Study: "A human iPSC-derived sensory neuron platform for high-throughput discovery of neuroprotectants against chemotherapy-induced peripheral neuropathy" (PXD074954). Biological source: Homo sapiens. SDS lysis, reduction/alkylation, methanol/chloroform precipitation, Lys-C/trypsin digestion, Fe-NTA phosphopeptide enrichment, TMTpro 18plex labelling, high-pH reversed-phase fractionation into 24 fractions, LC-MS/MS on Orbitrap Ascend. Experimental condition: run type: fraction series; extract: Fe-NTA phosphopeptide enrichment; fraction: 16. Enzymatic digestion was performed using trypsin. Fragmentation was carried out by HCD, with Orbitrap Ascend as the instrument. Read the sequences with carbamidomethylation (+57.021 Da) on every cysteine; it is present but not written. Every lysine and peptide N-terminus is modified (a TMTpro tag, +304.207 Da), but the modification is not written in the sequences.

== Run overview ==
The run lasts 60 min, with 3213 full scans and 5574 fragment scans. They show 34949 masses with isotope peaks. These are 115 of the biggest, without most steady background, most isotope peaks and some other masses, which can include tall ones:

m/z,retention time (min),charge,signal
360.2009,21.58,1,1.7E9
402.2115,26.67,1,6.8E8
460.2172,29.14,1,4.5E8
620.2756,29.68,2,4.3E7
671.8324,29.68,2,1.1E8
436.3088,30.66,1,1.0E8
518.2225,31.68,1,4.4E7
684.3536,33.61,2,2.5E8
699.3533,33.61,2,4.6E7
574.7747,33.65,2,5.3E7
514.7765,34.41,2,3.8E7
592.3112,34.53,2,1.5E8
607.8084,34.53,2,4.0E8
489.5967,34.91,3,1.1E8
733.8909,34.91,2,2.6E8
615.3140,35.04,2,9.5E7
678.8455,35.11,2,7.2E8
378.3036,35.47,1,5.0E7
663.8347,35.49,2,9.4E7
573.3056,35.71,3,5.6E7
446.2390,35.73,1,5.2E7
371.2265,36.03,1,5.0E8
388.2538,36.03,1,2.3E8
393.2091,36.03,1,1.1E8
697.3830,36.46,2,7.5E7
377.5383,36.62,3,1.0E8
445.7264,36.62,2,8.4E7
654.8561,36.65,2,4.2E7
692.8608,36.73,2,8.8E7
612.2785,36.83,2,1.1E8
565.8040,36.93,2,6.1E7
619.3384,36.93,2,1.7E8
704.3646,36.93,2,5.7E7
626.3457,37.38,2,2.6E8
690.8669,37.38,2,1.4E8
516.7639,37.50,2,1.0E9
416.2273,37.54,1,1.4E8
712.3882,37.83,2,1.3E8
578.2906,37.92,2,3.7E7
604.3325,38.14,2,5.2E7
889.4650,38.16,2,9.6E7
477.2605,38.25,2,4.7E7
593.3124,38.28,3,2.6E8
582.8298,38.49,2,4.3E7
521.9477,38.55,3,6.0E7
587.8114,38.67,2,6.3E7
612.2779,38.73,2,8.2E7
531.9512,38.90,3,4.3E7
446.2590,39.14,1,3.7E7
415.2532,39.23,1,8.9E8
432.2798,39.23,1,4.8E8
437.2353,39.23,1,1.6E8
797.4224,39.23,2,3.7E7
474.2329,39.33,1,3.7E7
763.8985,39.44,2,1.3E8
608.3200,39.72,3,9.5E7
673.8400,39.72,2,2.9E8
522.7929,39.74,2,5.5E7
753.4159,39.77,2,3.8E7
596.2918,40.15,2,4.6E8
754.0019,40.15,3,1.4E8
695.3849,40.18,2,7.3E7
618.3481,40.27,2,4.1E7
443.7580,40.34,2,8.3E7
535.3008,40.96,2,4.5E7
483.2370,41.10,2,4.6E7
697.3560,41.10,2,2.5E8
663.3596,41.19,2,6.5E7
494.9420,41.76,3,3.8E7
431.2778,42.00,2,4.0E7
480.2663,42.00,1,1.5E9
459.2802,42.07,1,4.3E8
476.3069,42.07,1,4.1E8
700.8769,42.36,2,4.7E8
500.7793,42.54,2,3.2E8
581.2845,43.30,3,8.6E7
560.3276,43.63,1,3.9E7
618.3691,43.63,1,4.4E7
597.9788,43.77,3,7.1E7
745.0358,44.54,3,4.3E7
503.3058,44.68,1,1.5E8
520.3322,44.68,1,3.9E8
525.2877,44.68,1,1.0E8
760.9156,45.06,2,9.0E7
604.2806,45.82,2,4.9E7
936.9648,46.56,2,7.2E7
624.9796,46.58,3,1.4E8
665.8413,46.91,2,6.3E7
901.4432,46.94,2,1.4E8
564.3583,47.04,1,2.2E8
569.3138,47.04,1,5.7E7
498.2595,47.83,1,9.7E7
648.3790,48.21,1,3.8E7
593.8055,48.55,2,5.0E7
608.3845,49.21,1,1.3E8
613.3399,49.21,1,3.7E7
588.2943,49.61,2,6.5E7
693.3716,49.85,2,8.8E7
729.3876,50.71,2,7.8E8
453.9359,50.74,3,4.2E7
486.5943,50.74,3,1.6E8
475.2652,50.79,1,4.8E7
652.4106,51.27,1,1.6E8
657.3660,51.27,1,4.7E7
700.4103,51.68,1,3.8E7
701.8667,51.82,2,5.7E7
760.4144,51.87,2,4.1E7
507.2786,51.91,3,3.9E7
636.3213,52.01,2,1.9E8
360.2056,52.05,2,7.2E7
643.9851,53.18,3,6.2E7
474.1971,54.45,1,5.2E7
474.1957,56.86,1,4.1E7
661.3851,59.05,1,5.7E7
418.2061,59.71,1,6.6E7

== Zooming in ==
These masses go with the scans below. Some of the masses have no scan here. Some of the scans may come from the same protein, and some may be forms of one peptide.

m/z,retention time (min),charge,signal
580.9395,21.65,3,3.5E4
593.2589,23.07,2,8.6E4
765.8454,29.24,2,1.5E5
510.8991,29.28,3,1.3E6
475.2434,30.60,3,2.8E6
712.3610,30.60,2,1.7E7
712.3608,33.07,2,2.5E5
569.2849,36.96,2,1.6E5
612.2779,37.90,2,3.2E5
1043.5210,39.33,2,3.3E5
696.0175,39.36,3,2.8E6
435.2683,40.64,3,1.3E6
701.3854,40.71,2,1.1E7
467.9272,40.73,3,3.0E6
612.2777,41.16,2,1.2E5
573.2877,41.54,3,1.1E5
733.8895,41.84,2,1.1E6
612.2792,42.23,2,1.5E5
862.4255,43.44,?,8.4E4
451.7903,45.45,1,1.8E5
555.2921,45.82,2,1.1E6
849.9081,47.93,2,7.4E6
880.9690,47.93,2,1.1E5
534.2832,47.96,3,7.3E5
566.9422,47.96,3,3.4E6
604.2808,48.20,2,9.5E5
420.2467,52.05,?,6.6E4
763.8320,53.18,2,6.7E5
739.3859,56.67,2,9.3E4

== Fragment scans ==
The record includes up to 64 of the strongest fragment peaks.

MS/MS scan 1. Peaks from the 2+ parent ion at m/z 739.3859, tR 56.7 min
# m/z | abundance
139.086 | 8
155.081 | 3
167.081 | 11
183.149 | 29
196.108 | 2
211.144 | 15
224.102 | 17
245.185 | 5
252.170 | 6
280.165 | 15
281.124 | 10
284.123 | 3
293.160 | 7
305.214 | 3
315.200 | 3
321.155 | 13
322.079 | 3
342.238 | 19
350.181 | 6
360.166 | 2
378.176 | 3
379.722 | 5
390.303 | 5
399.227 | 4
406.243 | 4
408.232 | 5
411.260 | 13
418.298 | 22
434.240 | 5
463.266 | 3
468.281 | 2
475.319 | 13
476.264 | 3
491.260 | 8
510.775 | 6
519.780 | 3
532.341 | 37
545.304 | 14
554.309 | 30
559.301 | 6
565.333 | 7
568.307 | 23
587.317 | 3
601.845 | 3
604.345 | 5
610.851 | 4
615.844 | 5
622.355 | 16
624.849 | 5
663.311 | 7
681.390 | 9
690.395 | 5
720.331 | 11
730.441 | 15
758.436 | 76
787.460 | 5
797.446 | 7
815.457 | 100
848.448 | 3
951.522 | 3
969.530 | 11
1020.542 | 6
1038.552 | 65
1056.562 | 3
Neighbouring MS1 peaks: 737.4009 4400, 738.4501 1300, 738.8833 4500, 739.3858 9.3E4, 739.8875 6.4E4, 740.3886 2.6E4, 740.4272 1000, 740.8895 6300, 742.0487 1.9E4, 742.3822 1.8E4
Call: LGGPEGPGS[Phospho]PLL (confident, 99%)
Peak labels: [(155.08, "int GP"), (183.15, "int PL-CO"), (211.14, "int PL"), (245.19, "y2"), (284.12, "int GPE"), (305.21, "whole tag"), (322.08, "int PGS[Phospho]"), (342.24, "y3"), (390.30, "a1"), (411.26, "y4-H3PO4"), (418.30, "b1"), (468.28, "y5-H3PO4"), (475.32, "b2"), (532.34, "b3"), (565.33, "y6-H3PO4"), (622.36, "y7-H3PO4"), (663.31, "y6"), (690.40, "precursor-H3PO4^2"), (720.33, "y7"), (730.44, "a5"), (758.44, "b5"), (787.46, "a6"), (797.45, "b6-H2O"), (815.46, "b6"), (848.45, "y9-H3PO4"), (951.52, "b8-H2O"), (969.53, "b8"), (1038.55, "b9-H3PO4")]

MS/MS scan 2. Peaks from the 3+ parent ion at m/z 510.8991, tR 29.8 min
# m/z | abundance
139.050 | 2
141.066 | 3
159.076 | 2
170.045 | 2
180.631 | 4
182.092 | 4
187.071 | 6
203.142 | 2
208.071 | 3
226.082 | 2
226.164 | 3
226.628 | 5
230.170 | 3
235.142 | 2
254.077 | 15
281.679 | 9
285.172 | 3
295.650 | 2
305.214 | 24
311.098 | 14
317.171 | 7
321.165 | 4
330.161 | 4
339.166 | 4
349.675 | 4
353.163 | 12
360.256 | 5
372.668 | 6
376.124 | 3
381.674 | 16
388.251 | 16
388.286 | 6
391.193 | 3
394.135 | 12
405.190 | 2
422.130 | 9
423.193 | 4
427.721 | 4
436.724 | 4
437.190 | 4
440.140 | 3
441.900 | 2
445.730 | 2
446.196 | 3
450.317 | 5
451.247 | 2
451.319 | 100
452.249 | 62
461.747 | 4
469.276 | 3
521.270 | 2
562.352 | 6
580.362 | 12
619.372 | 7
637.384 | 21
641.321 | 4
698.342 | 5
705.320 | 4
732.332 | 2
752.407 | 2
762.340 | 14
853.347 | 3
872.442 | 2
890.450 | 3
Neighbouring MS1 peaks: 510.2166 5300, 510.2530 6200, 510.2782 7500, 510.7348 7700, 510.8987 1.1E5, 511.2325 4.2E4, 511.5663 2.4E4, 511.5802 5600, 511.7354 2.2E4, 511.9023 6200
Call: M[Oxidation]CS[Phospho]DGEK (confident, 99%)
Peak labels: [(159.08, "int GE-CO"), (187.07, "int GE"), (226.16, "y1^2"), (281.68, "y2-H2O^2"), (305.21, "whole tag"), (451.32, "y1"), (452.25, "b1"), (562.35, "y2-H2O"), (580.36, "y2"), (619.37, "y3-H2O"), (637.38, "y3"), (752.41, "y4"), (853.35, "b5-H3PO4")]

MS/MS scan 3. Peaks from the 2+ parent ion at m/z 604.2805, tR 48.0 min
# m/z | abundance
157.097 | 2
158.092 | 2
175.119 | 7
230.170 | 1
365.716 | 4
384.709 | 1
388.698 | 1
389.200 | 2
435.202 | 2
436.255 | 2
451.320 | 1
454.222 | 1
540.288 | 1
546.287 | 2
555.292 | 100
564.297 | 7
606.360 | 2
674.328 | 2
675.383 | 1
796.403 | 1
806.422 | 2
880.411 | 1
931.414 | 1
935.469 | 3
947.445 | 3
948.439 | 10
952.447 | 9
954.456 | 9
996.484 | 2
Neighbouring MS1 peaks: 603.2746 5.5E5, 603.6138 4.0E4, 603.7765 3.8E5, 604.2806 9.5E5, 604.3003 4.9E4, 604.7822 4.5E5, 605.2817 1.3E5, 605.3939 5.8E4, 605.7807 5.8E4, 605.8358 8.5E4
Call: MGLS[Phospho]MER (confident, 99%)
Peak labels: [(158.09, "y1-NH3"), (175.12, "y1"), (435.20, "y3"), (436.26, "b1"), (555.29, "precursor-H3PO4^2"), (606.36, "b3"), (674.33, "y6-H3PO4"), (675.38, "b4-H3PO4"), (806.42, "b5-H3PO4"), (935.47, "b6-H3PO4")]

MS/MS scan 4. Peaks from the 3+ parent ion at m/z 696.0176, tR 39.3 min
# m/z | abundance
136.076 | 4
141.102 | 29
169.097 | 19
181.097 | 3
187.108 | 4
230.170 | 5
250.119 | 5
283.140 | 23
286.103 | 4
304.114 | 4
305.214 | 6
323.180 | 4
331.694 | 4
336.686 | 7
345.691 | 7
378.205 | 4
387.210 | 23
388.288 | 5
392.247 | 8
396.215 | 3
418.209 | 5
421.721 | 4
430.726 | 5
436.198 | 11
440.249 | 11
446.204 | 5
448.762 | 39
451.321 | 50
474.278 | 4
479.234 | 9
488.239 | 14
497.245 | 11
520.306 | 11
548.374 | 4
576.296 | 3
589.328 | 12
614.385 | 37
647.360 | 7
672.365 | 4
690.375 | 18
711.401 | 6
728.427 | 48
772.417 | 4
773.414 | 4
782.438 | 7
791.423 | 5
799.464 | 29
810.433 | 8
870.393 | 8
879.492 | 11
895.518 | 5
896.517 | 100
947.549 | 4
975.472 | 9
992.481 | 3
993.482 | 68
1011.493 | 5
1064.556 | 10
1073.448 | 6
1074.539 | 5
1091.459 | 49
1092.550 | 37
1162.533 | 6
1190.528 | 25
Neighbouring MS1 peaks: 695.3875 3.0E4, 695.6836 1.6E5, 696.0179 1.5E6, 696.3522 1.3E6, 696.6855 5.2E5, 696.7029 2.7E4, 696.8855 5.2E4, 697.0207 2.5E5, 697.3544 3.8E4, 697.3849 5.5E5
Call: SQS[Phospho]TTSDVPANYK (probable, 85%); alternatively SQST[Phospho]TSDVPANYK (unlikely, 15%)
The fragments leave the site open.
Peak labels, assuming the first: [(136.08, "Y immonium"), (141.10, "int PA-CO"), (169.10, "int PA"), (283.14, "int PAN"), (286.10, "int TSD-H2O"), (304.11, "int TSD"), (305.21, "whole tag"), (392.25, "b1"), (440.25, "y5-NH3^2"), (446.20, "int PANY"), (448.76, "y5^2"), (451.32, "y1"), (520.31, "b2"), (589.33, "b3-H3PO4"), (614.39, "y2"), (690.38, "b4-H3PO4"), (711.40, "y3-NH3"), (728.43, "y3"), (782.44, "y4-NH3"), (791.42, "b5-H3PO4"), (799.46, "y4"), (879.49, "y5-NH3"), (896.52, "y5"), (993.48, "b7-H3PO4"), (1073.45, "b7-H2O"), (1091.46, "b7"), (1092.55, "b8-H3PO4"), (1162.53, "a8"), (1190.53, "b8")]

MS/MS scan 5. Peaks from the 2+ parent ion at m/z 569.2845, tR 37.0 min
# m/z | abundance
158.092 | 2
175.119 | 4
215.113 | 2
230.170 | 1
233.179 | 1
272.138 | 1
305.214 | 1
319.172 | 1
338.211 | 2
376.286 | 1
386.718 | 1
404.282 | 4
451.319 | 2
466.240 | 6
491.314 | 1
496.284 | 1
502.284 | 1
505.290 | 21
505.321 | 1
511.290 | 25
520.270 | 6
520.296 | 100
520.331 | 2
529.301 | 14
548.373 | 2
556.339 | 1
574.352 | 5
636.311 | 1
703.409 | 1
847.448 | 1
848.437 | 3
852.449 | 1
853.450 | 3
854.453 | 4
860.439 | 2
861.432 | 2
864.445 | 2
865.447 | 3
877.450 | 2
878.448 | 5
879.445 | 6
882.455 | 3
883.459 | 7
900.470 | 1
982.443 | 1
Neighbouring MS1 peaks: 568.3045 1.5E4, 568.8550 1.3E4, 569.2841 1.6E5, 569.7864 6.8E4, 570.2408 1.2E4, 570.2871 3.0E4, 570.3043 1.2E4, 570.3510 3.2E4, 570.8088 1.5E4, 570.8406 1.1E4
Call: VST[Phospho]FSGR (likely, 80%)
Peak labels: [(158.09, "y1-NH3"), (175.12, "y1"), (215.11, "y2-NH3"), (305.21, "whole tag"), (319.17, "y3"), (376.29, "a1"), (404.28, "b1"), (466.24, "y4"), (491.31, "b2"), (520.30, "precursor-H3PO4^2"), (574.35, "b3-H3PO4"), (636.31, "y6-H3PO4")]

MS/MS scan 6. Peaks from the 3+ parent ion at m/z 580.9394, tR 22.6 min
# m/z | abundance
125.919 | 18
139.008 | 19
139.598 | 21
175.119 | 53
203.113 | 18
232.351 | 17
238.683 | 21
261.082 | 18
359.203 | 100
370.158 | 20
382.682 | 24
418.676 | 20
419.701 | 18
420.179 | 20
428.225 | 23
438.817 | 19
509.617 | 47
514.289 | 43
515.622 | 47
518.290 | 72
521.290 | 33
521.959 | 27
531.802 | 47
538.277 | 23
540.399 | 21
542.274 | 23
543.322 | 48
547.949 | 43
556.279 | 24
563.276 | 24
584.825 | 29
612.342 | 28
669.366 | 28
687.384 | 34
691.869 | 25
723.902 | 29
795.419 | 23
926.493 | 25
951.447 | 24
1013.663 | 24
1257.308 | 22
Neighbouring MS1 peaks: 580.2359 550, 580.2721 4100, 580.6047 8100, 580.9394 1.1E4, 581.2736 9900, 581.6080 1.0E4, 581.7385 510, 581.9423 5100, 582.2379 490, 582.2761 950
Call: unassigned

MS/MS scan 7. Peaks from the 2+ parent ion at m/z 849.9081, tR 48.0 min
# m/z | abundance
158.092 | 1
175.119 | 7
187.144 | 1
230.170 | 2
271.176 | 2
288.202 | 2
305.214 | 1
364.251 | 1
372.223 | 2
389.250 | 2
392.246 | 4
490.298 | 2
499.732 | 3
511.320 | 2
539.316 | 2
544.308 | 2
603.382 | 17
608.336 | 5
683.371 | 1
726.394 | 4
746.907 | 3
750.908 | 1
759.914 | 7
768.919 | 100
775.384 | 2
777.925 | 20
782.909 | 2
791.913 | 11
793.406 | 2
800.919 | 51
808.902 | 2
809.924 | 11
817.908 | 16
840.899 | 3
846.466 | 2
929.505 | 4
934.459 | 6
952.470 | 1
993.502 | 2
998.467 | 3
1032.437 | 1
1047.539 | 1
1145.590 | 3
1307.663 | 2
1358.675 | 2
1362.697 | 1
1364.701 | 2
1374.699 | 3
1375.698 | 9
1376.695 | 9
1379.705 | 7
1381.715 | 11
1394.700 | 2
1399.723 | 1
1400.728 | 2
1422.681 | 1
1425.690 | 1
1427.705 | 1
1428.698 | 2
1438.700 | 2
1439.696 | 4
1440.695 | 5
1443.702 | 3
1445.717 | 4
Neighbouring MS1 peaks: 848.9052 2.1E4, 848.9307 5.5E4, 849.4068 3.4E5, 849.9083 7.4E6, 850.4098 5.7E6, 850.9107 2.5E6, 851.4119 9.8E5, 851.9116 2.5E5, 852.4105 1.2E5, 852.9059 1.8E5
Call: SFS[Phospho]M[Oxidation]QDLTTIR (confident, 99%)
Peak labels: [(158.09, "y1-NH3"), (175.12, "y1"), (271.18, "y2-NH3"), (288.20, "y2"), (305.21, "whole tag"), (364.25, "a1"), (372.22, "y3-NH3"), (389.25, "y3"), (392.25, "b1"), (490.30, "y4"), (511.32, "a2"), (539.32, "b2"), (603.38, "y5"), (608.34, "b3-H3PO4"), (800.92, "precursor-H3PO4^2"), (817.91, "precursor-CH4SO^2"), (840.90, "precursor-H2O^2"), (846.47, "y7"), (929.51, "y8-CH4SO"), (993.50, "y8"), (1032.44, "b6-CH4SO")]

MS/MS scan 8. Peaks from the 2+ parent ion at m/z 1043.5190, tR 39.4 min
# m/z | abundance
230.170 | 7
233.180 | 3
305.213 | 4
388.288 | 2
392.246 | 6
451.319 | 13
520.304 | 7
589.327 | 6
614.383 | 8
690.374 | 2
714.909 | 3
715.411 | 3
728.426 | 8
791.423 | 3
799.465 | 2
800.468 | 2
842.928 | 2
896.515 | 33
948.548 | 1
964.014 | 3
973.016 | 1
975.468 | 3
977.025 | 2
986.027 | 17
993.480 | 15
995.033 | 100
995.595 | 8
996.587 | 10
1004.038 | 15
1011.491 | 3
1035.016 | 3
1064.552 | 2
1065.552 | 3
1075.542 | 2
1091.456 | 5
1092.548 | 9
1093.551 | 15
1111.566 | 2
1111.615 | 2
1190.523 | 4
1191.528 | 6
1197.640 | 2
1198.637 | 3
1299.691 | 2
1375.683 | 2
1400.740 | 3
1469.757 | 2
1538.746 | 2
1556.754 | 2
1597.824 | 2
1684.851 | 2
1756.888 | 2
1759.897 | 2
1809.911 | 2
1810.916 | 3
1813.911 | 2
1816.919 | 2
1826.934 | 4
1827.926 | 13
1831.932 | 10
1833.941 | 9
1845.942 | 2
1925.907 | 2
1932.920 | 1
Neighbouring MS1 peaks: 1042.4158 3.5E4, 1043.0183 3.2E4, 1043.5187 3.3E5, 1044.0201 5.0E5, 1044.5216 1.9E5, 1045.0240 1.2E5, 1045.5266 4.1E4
Same neutral mass as scan 4, at another charge and at about the same time. The peaks in common include that scan's b2, b7, b8, y1, y2, y3, y4 and y5.
Call: SQS[Phospho]TTSDVPANYK (likely, 80%); alternatively SQST[Phospho]TSDVPANYK (unlikely, 10%); alternatively SQSTT[Phospho]SDVPANYK (unlikely, 5%)
The fragments leave the site open.
Peak labels, assuming the first: [(305.21, "whole tag"), (392.25, "b1"), (451.32, "y1"), (520.30, "b2"), (589.33, "b3-H3PO4"), (614.38, "y2"), (690.37, "b4-H3PO4"), (728.43, "y3"), (791.42, "b5-H3PO4"), (799.47, "y4"), (896.52, "y5"), (993.48, "b7-H3PO4"), (1035.02, "precursor-NH3^2"), (1091.46, "b7"), (1092.55, "b8-H3PO4"), (1190.52, "b8"), (1191.53, "b8+i"), (1197.64, "y8")]

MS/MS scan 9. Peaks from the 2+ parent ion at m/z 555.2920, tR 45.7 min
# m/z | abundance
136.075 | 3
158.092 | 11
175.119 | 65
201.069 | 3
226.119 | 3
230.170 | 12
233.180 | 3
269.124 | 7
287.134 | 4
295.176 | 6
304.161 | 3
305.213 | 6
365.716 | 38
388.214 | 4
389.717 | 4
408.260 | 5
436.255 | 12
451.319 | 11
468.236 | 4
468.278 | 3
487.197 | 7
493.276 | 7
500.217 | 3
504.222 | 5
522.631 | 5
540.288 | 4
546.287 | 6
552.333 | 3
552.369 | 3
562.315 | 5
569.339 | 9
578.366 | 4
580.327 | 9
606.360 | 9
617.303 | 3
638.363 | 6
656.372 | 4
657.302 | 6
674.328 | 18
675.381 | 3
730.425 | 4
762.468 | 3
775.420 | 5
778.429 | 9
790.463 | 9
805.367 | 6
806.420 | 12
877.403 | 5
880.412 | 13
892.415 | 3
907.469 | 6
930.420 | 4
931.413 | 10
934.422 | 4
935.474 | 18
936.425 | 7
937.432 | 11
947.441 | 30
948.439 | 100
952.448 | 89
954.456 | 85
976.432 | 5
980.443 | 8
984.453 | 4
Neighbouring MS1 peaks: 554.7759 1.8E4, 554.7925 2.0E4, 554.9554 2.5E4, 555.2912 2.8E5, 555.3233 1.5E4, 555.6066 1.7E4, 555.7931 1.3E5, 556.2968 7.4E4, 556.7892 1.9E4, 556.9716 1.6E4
Relative to scan 3, this peptide measures about 97.98 Da lighter. Shared peaks include scan 3's b1, b3 and y1.
Call: MGLS[Dehydrated]MER (probable, 90%)
Peak labels: [(158.09, "y1-NH3"), (175.12, "y1"), (287.13, "y2-NH3"), (304.16, "y2"), (305.21, "whole tag"), (408.26, "a1"), (436.26, "b1"), (487.20, "y4-NH3"), (493.28, "b2"), (504.22, "y4"), (546.29, "precursor-H2O^2"), (578.37, "a3"), (606.36, "b3"), (617.30, "y5"), (657.30, "y6-NH3"), (674.33, "y6"), (675.38, "b4"), (778.43, "a5"), (806.42, "b5")]

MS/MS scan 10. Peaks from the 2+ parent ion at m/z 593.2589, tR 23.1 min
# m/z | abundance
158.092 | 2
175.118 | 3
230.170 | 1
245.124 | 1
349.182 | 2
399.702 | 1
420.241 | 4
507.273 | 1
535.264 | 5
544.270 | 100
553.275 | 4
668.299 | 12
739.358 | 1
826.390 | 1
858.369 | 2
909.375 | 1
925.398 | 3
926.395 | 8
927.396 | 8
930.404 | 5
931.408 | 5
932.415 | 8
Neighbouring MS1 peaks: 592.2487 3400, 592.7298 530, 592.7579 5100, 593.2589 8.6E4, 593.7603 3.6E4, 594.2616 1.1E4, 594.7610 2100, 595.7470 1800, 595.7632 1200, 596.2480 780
Call: DSYS[Phospho]SSR (probable, 95%)
Peak labels: [(158.09, "y1-NH3"), (175.12, "y1"), (245.12, "y2-NH3"), (349.18, "y3"), (420.24, "b1"), (507.27, "b2"), (544.27, "precursor-H3PO4^2"), (668.30, "y6-H3PO4"), (739.36, "b4-H3PO4"), (826.39, "b5-H3PO4")]

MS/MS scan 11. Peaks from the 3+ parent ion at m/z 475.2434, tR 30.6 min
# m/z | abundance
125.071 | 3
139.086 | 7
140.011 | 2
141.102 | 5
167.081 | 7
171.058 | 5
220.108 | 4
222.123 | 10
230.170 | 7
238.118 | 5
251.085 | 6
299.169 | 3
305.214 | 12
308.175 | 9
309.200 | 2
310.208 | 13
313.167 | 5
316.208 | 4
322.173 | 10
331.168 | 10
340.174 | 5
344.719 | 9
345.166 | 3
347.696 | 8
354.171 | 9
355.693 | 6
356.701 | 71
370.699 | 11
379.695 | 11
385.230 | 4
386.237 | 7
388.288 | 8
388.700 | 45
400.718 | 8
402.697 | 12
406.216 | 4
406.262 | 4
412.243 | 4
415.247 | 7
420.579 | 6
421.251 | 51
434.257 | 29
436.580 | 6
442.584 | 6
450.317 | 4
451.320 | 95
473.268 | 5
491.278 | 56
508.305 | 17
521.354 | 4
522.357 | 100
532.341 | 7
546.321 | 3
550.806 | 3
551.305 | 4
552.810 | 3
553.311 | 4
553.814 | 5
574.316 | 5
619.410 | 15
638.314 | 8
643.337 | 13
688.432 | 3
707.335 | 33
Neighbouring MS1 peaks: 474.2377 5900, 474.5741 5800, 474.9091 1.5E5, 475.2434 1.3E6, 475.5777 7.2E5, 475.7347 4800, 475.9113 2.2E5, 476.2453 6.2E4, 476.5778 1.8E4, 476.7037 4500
Call: EGM[Oxidation]S[Phospho]PAK (confident, 99%)
Peak labels: [(305.21, "whole tag"), (310.21, "y3^2"), (344.72, "y4-H3PO4^2"), (406.26, "a1"), (434.26, "b1"), (442.58, "precursor-H3PO4^3"), (451.32, "y1"), (473.27, "b2-H2O"), (491.28, "b2"), (522.36, "y2"), (574.32, "b3-CH4SO"), (619.41, "y3"), (638.31, "b3"), (688.43, "y4-H3PO4"), (707.34, "b4-H3PO4")]

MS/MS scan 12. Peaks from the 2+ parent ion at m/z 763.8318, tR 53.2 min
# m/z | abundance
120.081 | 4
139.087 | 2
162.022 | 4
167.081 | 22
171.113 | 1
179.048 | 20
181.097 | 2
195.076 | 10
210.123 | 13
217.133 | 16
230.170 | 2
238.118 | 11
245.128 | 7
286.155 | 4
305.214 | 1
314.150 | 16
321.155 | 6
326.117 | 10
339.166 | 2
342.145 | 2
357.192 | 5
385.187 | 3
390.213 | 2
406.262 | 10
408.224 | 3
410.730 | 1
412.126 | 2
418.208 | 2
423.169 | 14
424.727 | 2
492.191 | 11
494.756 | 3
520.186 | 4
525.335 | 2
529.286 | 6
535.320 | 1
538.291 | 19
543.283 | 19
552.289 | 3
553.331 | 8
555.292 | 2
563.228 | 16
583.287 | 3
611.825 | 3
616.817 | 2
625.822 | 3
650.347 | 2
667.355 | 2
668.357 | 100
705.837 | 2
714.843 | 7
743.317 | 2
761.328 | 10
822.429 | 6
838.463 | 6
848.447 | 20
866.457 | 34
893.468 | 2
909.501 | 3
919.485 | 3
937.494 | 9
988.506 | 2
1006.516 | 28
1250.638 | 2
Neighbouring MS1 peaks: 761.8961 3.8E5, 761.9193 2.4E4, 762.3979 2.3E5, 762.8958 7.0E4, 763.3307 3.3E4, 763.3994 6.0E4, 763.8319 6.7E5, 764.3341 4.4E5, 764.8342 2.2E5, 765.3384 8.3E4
Call: TFDPTAS[Phospho]PFC (confident, 99%)
Peak labels: [(120.08, "F immonium"), (179.05, "y1"), (217.13, "int PF-CO"), (245.13, "int PF"), (305.21, "whole tag"), (326.12, "y2"), (406.26, "b1"), (412.13, "int S[Phospho]PF"), (423.17, "y3"), (492.19, "y4-H3PO4"), (525.34, "a2"), (535.32, "b2-H2O"), (553.33, "b2"), (563.23, "y5-H3PO4"), (650.35, "b3-H2O"), (668.36, "b3"), (714.84, "precursor-H3PO4^2"), (761.33, "y7-H3PO4"), (838.46, "a5"), (848.45, "b5-H2O"), (866.46, "b5"), (909.50, "a6"), (919.49, "b6-H2O"), (937.49, "b6"), (1006.52, "b7-H3PO4"), (1250.64, "b9-H3PO4")]

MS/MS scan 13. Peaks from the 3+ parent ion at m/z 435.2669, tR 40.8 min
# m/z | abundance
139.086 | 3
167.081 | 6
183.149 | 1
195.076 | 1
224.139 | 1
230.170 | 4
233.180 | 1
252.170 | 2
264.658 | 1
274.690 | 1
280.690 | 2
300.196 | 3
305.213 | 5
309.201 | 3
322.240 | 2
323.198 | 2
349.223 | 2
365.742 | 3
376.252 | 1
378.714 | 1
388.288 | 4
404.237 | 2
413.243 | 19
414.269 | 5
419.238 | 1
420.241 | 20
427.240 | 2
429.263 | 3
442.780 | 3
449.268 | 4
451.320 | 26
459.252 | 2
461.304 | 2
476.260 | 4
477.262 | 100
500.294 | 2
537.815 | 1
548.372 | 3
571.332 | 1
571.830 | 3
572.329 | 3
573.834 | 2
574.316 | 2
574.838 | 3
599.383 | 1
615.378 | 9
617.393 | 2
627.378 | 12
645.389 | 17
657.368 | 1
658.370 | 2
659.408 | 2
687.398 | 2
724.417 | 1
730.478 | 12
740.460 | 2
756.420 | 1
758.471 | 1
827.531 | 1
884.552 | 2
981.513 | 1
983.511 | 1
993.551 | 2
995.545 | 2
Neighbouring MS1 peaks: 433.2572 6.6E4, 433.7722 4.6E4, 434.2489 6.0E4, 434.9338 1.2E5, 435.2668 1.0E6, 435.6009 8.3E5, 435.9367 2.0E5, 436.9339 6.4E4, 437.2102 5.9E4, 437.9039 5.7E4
Call: DGPIS[Dehydrated]PK (probable, 90%)
Peak labels: [(139.09, "int S[Dehydrated]P-CO"), (167.08, "int S[Dehydrated]P"), (274.69, "y2^2"), (300.20, "y3-H2O^2"), (305.21, "whole tag"), (309.20, "y3^2"), (365.74, "y4^2"), (414.27, "y5^2"), (420.24, "b1"), (429.26, "precursor-H2O^3"), (442.78, "y6^2"), (449.27, "a2"), (451.32, "y1"), (459.25, "b2-H2O"), (477.26, "b2"), (548.37, "y2"), (574.32, "b3"), (599.38, "y3-H2O"), (617.39, "y3"), (659.41, "a4"), (687.40, "b4"), (730.48, "y4"), (756.42, "b5"), (827.53, "y5"), (884.55, "y6")]

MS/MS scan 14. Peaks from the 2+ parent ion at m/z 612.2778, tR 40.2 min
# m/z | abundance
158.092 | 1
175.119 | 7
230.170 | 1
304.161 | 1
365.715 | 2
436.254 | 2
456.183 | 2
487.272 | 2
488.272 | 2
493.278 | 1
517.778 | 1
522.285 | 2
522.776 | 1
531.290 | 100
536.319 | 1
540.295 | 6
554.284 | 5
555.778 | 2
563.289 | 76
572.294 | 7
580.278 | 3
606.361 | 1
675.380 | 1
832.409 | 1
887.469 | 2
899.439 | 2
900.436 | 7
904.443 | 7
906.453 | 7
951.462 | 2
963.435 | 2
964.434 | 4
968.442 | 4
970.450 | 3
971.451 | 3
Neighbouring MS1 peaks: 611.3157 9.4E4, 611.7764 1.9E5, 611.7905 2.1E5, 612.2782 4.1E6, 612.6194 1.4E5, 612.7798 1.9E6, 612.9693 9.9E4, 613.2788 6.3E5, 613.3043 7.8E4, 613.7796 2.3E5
Compared with scan 3, this peptide measures about 15.99 Da heavier. Recurring here: scan 3's b1, b3 and y1.
Call: MGLS[Phospho]M[Oxidation]ER (confident, 99%)
Peak labels: [(158.09, "y1-NH3"), (175.12, "y1"), (304.16, "y2"), (436.25, "b1"), (493.28, "b2"), (563.29, "precursor-H3PO4^2"), (580.28, "precursor-CH4SO^2"), (606.36, "b3"), (675.38, "b4-H3PO4"), (951.46, "b6-H3PO4")]

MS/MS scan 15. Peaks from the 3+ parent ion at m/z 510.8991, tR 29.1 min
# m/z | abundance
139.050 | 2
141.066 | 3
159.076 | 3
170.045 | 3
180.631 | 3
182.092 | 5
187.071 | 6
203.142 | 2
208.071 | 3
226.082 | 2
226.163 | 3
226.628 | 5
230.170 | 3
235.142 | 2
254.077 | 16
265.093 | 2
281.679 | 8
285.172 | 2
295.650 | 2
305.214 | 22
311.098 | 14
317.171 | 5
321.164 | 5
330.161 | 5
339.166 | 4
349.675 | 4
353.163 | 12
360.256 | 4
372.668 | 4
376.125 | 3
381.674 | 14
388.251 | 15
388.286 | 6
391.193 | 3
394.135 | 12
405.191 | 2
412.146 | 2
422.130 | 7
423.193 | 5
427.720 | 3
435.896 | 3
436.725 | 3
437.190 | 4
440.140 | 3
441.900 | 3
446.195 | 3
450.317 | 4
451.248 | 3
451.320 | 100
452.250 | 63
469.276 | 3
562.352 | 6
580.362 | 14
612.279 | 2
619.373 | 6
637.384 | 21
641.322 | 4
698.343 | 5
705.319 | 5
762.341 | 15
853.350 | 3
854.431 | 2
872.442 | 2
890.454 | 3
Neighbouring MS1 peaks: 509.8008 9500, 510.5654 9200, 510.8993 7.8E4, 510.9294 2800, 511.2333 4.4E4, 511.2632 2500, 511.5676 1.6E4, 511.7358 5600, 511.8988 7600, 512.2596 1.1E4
The same precursor as scan 2. The peaks in common include scan 2's b1, y1, y1^2, y2 and y3.
Call: M[Oxidation]CS[Phospho]DGEK (confident, 99%)
Peak labels: [(159.08, "int GE-CO"), (187.07, "int GE"), (226.16, "y1^2"), (281.68, "y2-H2O^2"), (305.21, "whole tag"), (451.32, "y1"), (452.25, "b1"), (562.35, "y2-H2O"), (580.36, "y2"), (612.28, "b2"), (619.37, "y3-H2O"), (637.38, "y3"), (853.35, "b5-H3PO4")]

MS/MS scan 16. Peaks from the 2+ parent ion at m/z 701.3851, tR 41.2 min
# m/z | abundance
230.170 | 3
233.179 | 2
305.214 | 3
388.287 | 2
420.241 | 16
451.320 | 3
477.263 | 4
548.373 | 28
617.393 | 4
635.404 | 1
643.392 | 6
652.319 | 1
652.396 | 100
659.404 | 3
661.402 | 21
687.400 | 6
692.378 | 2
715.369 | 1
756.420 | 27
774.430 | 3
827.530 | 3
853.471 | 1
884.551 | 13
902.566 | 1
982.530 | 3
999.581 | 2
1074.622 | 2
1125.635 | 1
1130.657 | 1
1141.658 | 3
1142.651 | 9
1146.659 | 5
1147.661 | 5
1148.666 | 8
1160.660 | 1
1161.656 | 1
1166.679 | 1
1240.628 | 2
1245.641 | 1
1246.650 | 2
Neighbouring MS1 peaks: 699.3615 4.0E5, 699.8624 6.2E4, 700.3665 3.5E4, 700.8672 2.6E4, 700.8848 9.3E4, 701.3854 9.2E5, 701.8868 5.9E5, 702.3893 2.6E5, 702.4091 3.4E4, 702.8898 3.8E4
Against scan 13, the neutral mass is about 97.98 Da heavier. The peaks in common include scan 13's b1, b2, b4, y1 and y2. Moved by the same mass: that scan's y3 to 715.37, y6 to 982.53.
Call: DGPIS[Phospho]PK (confident, 99%)
Peak labels: [(305.21, "whole tag"), (420.24, "b1"), (451.32, "y1"), (477.26, "b2"), (548.37, "y2"), (617.39, "y3-H3PO4"), (652.40, "precursor-H3PO4^2"), (659.40, "a4"), (687.40, "b4"), (692.38, "precursor-H2O^2"), (715.37, "y3"), (756.42, "b5-H3PO4"), (827.53, "y5-H3PO4"), (853.47, "b6-H3PO4"), (884.55, "y6-H3PO4"), (982.53, "y6")]

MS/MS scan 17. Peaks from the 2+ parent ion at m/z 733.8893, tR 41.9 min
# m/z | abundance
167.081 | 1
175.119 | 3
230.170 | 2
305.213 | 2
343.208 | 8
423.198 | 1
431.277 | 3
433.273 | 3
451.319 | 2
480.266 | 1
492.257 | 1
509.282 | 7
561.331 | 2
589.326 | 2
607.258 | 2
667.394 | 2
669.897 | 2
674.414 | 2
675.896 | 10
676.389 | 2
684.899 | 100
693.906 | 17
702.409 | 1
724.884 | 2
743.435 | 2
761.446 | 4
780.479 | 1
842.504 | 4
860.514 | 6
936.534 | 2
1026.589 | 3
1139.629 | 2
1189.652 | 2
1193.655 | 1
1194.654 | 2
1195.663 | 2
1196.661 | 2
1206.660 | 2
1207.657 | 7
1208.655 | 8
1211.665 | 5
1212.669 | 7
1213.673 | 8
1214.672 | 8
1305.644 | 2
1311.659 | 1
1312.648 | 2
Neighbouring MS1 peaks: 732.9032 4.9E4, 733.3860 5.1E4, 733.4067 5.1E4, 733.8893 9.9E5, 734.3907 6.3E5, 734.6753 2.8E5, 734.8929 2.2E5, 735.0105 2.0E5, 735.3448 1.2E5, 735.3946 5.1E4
Call: GAQLSVPS[Phospho]PAR (confident, 99%)
Peak labels: [(175.12, "y1"), (305.21, "whole tag"), (343.21, "y3"), (433.27, "b2"), (509.28, "y5-H3PO4"), (561.33, "b3"), (607.26, "y5"), (674.41, "b4"), (684.90, "precursor-H3PO4^2"), (724.88, "precursor-H2O^2"), (743.44, "b5-H2O"), (761.45, "b5"), (842.50, "b6-H2O"), (860.51, "b6"), (1026.59, "b8-H3PO4")]

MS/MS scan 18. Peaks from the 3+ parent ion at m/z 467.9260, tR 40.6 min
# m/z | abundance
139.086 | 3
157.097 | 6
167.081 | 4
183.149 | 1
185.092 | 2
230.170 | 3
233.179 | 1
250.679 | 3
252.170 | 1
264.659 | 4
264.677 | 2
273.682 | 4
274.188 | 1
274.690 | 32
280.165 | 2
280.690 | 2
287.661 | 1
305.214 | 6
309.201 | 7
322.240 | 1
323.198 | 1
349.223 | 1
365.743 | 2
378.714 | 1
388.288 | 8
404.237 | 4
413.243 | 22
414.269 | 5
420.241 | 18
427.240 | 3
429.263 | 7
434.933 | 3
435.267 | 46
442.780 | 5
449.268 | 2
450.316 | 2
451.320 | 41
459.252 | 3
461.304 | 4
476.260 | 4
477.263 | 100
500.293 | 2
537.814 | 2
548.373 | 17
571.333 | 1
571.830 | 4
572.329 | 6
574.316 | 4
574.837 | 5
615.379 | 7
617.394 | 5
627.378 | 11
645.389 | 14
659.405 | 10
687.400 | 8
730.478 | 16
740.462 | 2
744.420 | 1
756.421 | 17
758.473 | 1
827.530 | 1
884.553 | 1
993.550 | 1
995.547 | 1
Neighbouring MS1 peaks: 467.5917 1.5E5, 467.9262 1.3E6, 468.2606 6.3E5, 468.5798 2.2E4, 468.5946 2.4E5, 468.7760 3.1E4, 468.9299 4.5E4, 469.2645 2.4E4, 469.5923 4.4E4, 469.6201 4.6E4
Same neutral mass as scan 16, at another charge. Shared peaks include scan 16's b1, b2, b4, y1 and y2.
Call: DGPIS[Phospho]PK (confident, 99%)
Peak labels: [(274.69, "y2^2"), (305.21, "whole tag"), (309.20, "y3-H3PO4^2"), (365.74, "y4-H3PO4^2"), (414.27, "y5-H3PO4^2"), (420.24, "b1"), (435.27, "precursor-H3PO4^3"), (442.78, "y6-H3PO4^2"), (449.27, "a2"), (451.32, "y1"), (459.25, "b2-H2O"), (477.26, "b2"), (548.37, "y2"), (574.32, "b3"), (617.39, "y3-H3PO4"), (659.41, "a4"), (687.40, "b4"), (730.48, "y4-H3PO4"), (756.42, "b5-H3PO4"), (827.53, "y5-H3PO4"), (884.55, "y6-H3PO4")]

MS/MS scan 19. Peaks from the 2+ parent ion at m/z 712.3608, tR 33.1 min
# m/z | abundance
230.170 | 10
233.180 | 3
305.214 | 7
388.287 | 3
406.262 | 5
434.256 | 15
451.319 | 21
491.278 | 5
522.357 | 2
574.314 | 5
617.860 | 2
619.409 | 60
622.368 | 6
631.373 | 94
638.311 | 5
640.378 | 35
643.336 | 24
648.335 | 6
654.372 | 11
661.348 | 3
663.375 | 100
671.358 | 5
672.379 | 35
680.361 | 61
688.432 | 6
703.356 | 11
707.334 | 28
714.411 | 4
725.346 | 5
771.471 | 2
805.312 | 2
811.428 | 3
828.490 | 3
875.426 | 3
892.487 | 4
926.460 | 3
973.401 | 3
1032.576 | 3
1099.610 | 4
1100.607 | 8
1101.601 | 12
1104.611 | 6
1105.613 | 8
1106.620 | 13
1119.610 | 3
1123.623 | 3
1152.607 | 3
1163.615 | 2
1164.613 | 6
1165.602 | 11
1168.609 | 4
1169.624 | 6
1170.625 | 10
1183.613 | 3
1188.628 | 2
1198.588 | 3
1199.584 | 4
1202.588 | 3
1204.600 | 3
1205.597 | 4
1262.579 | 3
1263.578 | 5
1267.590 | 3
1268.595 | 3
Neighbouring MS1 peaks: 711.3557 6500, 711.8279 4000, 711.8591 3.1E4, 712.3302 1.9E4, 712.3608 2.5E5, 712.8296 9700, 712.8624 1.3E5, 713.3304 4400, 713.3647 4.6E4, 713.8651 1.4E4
The same neutral mass as scan 11, in a different charge state, but 3 min later. The peaks in common include that scan's b1, b2, b3, y1, y2 and y3.
Call: EGM[Oxidation]S[Phospho]PAK (confident, 99%)
Peak labels: [(305.21, "whole tag"), (406.26, "a1"), (434.26, "b1"), (451.32, "y1"), (491.28, "b2"), (522.36, "y2"), (574.31, "b3-CH4SO"), (619.41, "y3"), (638.31, "b3"), (663.38, "precursor-H3PO4^2"), (680.36, "precursor-CH4SO^2"), (688.43, "y4-H3PO4"), (703.36, "precursor-H2O^2"), (707.33, "b4-H3PO4"), (805.31, "b4"), (875.43, "b6-H3PO4"), (892.49, "y6-H3PO4"), (926.46, "y6-CH4SO"), (973.40, "b6")]

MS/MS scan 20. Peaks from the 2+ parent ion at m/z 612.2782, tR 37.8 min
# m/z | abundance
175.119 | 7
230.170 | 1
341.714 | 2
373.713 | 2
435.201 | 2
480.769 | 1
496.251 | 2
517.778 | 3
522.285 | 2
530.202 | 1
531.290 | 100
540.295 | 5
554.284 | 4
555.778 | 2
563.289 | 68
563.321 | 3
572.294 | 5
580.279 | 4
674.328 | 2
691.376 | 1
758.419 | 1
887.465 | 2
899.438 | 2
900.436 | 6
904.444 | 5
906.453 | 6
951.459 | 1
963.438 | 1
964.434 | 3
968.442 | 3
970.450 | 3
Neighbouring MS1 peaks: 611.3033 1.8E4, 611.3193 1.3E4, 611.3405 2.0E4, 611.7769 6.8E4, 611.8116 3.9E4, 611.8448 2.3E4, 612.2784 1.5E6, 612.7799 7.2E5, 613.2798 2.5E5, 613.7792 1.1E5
Call: M[Oxidation]GLS[Phospho]MER (confident, 99%)
Peak labels: [(175.12, "y1"), (435.20, "y3"), (563.29, "precursor-H3PO4^2"), (580.28, "precursor-CH4SO^2"), (674.33, "y6-H3PO4"), (691.38, "b4-H3PO4"), (951.46, "b6-H3PO4")]

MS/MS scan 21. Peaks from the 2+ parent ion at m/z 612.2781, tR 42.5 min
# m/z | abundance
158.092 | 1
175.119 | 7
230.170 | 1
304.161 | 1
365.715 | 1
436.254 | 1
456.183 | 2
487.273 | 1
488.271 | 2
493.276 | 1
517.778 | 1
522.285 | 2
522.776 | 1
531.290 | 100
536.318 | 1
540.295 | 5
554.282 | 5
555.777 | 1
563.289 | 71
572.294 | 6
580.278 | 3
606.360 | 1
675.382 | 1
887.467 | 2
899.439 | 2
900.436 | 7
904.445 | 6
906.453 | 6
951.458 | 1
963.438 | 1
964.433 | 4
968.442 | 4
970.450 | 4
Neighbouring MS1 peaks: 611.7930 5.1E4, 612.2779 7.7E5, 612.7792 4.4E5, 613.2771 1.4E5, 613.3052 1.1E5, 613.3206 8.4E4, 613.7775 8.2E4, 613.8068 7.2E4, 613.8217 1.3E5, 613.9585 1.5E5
Same precursor as scan 14, but 2 min later. Shared peaks include that scan's b1, b2, b3, y1 and y2.
Call: MGLS[Phospho]M[Oxidation]ER (confident, 99%)
Peak labels: [(158.09, "y1-NH3"), (175.12, "y1"), (304.16, "y2"), (436.25, "b1"), (493.28, "b2"), (563.29, "precursor-H3PO4^2"), (580.28, "precursor-CH4SO^2"), (606.36, "b3"), (675.38, "b4-H3PO4"), (951.46, "b6-H3PO4")]

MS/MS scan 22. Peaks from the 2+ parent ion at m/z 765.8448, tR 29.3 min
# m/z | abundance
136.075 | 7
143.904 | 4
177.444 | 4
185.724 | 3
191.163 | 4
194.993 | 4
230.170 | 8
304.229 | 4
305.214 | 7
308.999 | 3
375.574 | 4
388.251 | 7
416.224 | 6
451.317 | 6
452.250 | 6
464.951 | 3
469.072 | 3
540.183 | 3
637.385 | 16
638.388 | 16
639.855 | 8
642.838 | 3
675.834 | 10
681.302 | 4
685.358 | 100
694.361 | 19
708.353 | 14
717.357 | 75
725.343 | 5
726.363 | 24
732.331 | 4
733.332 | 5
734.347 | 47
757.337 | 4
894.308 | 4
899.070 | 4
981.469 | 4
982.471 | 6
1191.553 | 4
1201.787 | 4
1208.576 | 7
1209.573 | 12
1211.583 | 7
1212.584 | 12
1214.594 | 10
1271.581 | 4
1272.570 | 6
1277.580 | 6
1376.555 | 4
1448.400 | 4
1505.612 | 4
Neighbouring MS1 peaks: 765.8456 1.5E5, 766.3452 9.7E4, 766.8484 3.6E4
Same neutral mass as scan 2, in a different charge state. Recurring here: scan 2's b1, y1 and y3.
Call: M[Oxidation]CS[Phospho]DGEK (probable, 90%)
Peak labels: [(305.21, "whole tag"), (451.32, "y1"), (452.25, "b1"), (637.39, "y3"), (681.30, "b3-H3PO4"), (757.34, "precursor-NH3^2"), (894.31, "b4"), (981.47, "y6-H3PO4")]

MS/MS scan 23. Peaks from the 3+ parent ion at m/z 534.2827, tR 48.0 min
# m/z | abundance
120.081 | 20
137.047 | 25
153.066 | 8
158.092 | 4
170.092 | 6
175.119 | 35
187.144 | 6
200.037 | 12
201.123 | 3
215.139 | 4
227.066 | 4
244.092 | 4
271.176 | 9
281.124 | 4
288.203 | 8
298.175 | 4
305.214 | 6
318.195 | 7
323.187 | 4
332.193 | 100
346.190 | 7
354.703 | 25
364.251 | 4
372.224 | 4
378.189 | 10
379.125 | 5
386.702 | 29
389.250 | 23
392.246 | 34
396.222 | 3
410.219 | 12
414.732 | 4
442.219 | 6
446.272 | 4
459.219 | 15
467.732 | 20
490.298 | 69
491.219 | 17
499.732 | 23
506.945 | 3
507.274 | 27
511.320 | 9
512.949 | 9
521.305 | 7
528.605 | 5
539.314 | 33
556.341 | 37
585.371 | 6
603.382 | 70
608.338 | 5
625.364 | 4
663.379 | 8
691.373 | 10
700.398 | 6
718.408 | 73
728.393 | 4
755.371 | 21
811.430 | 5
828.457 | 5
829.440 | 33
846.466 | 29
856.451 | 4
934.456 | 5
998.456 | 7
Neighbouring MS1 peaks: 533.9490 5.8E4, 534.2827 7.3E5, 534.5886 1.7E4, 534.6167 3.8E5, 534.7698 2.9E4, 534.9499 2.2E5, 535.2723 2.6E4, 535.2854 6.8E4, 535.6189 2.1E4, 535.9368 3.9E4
Compared with scan 7, the neutral mass is about 97.98 Da lighter. Shared peaks include that scan's b1, b2, y1, y2, y3, y4, y5 and y7.
Call: SFS[Dehydrated]M[Oxidation]QDLTTIR (probable, 90%)
Peak labels: [(120.08, "F immonium"), (158.09, "y1-NH3"), (175.12, "y1"), (187.14, "int LT-CO"), (215.14, "int LT"), (244.09, "int QD"), (271.18, "y2-NH3"), (288.20, "y2"), (305.21, "whole tag"), (364.25, "a1"), (372.22, "y3-NH3"), (389.25, "y3"), (392.25, "b1"), (414.73, "y7-H2O^2"), (490.30, "y4"), (511.32, "a2"), (512.95, "precursor-CH4SO^3"), (521.31, "b2-H2O"), (528.61, "precursor-NH3^3"), (539.31, "b2"), (585.37, "y5-H2O"), (603.38, "y5"), (608.34, "b3"), (691.37, "b4-CH4SO"), (700.40, "y6-H2O"), (718.41, "y6"), (755.37, "b4"), (828.46, "y7-H2O"), (829.44, "y7-NH3"), (846.47, "y7"), (934.46, "b6-CH4SO"), (998.46, "b6")]

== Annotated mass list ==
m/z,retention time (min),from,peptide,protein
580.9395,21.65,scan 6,not assigned,-
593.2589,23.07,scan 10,DSYS[Phospho]SSR,RBMX (or a close relative)
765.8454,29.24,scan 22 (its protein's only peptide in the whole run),M[Oxidation]CS[Phospho]DGEK,XPC (rests on one peptide)
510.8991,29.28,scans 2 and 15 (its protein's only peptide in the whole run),M[Oxidation]CS[Phospho]DGEK,XPC (rests on one peptide)
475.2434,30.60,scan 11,EGM[Oxidation]S[Phospho]PAK,PRP4K
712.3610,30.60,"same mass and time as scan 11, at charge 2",EGM[Oxidation]S[Phospho]PAK,PRP4K
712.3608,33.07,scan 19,EGM[Oxidation]S[Phospho]PAK,PRP4K
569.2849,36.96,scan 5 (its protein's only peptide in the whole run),VST[Phospho]FSGR (uncertain),"KMT2B (or a close relative), if the peptide is right (rests on one peptide)"
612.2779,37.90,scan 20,M[Oxidation]GLS[Phospho]MER,HNRNPM
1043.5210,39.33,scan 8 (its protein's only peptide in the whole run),SQS[Phospho]TTSDVPANYK (site uncertain),TBC1D22B (rests on one peptide)
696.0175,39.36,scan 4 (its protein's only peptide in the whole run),SQS[Phospho]TTSDVPANYK (site uncertain),TBC1D22B (rests on one peptide)
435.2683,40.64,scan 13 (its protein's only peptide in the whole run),DGPIS[Dehydrated]PK,PHIP (rests on one peptide)
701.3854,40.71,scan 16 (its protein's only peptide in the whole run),DGPIS[Phospho]PK,PHIP (rests on one peptide)
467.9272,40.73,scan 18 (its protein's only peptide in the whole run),DGPIS[Phospho]PK,PHIP (rests on one peptide)
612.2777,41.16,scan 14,MGLS[Phospho]M[Oxidation]ER,HNRNPM
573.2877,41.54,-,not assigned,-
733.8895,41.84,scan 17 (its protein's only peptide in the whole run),GAQLSVPS[Phospho]PAR,GAS2L1 (rests on one peptide)
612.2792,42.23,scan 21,MGLS[Phospho]M[Oxidation]ER,HNRNPM
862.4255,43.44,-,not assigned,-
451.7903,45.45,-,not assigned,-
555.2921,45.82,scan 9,MGLS[Dehydrated]MER,HNRNPM
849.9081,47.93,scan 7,SFS[Phospho]M[Oxidation]QDLTTIR,REEP1
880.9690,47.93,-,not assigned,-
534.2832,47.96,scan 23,SFS[Dehydrated]M[Oxidation]QDLTTIR,REEP1
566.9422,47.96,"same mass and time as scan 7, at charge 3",SFS[Phospho]M[Oxidation]QDLTTIR,REEP1
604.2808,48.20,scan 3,MGLS[Phospho]MER,HNRNPM
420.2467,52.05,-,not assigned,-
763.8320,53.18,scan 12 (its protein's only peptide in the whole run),TFDPTAS[Phospho]PFC,ZC3H6 (rests on one peptide)
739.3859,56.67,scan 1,LGGPEGPGS[Phospho]PLL,INO80B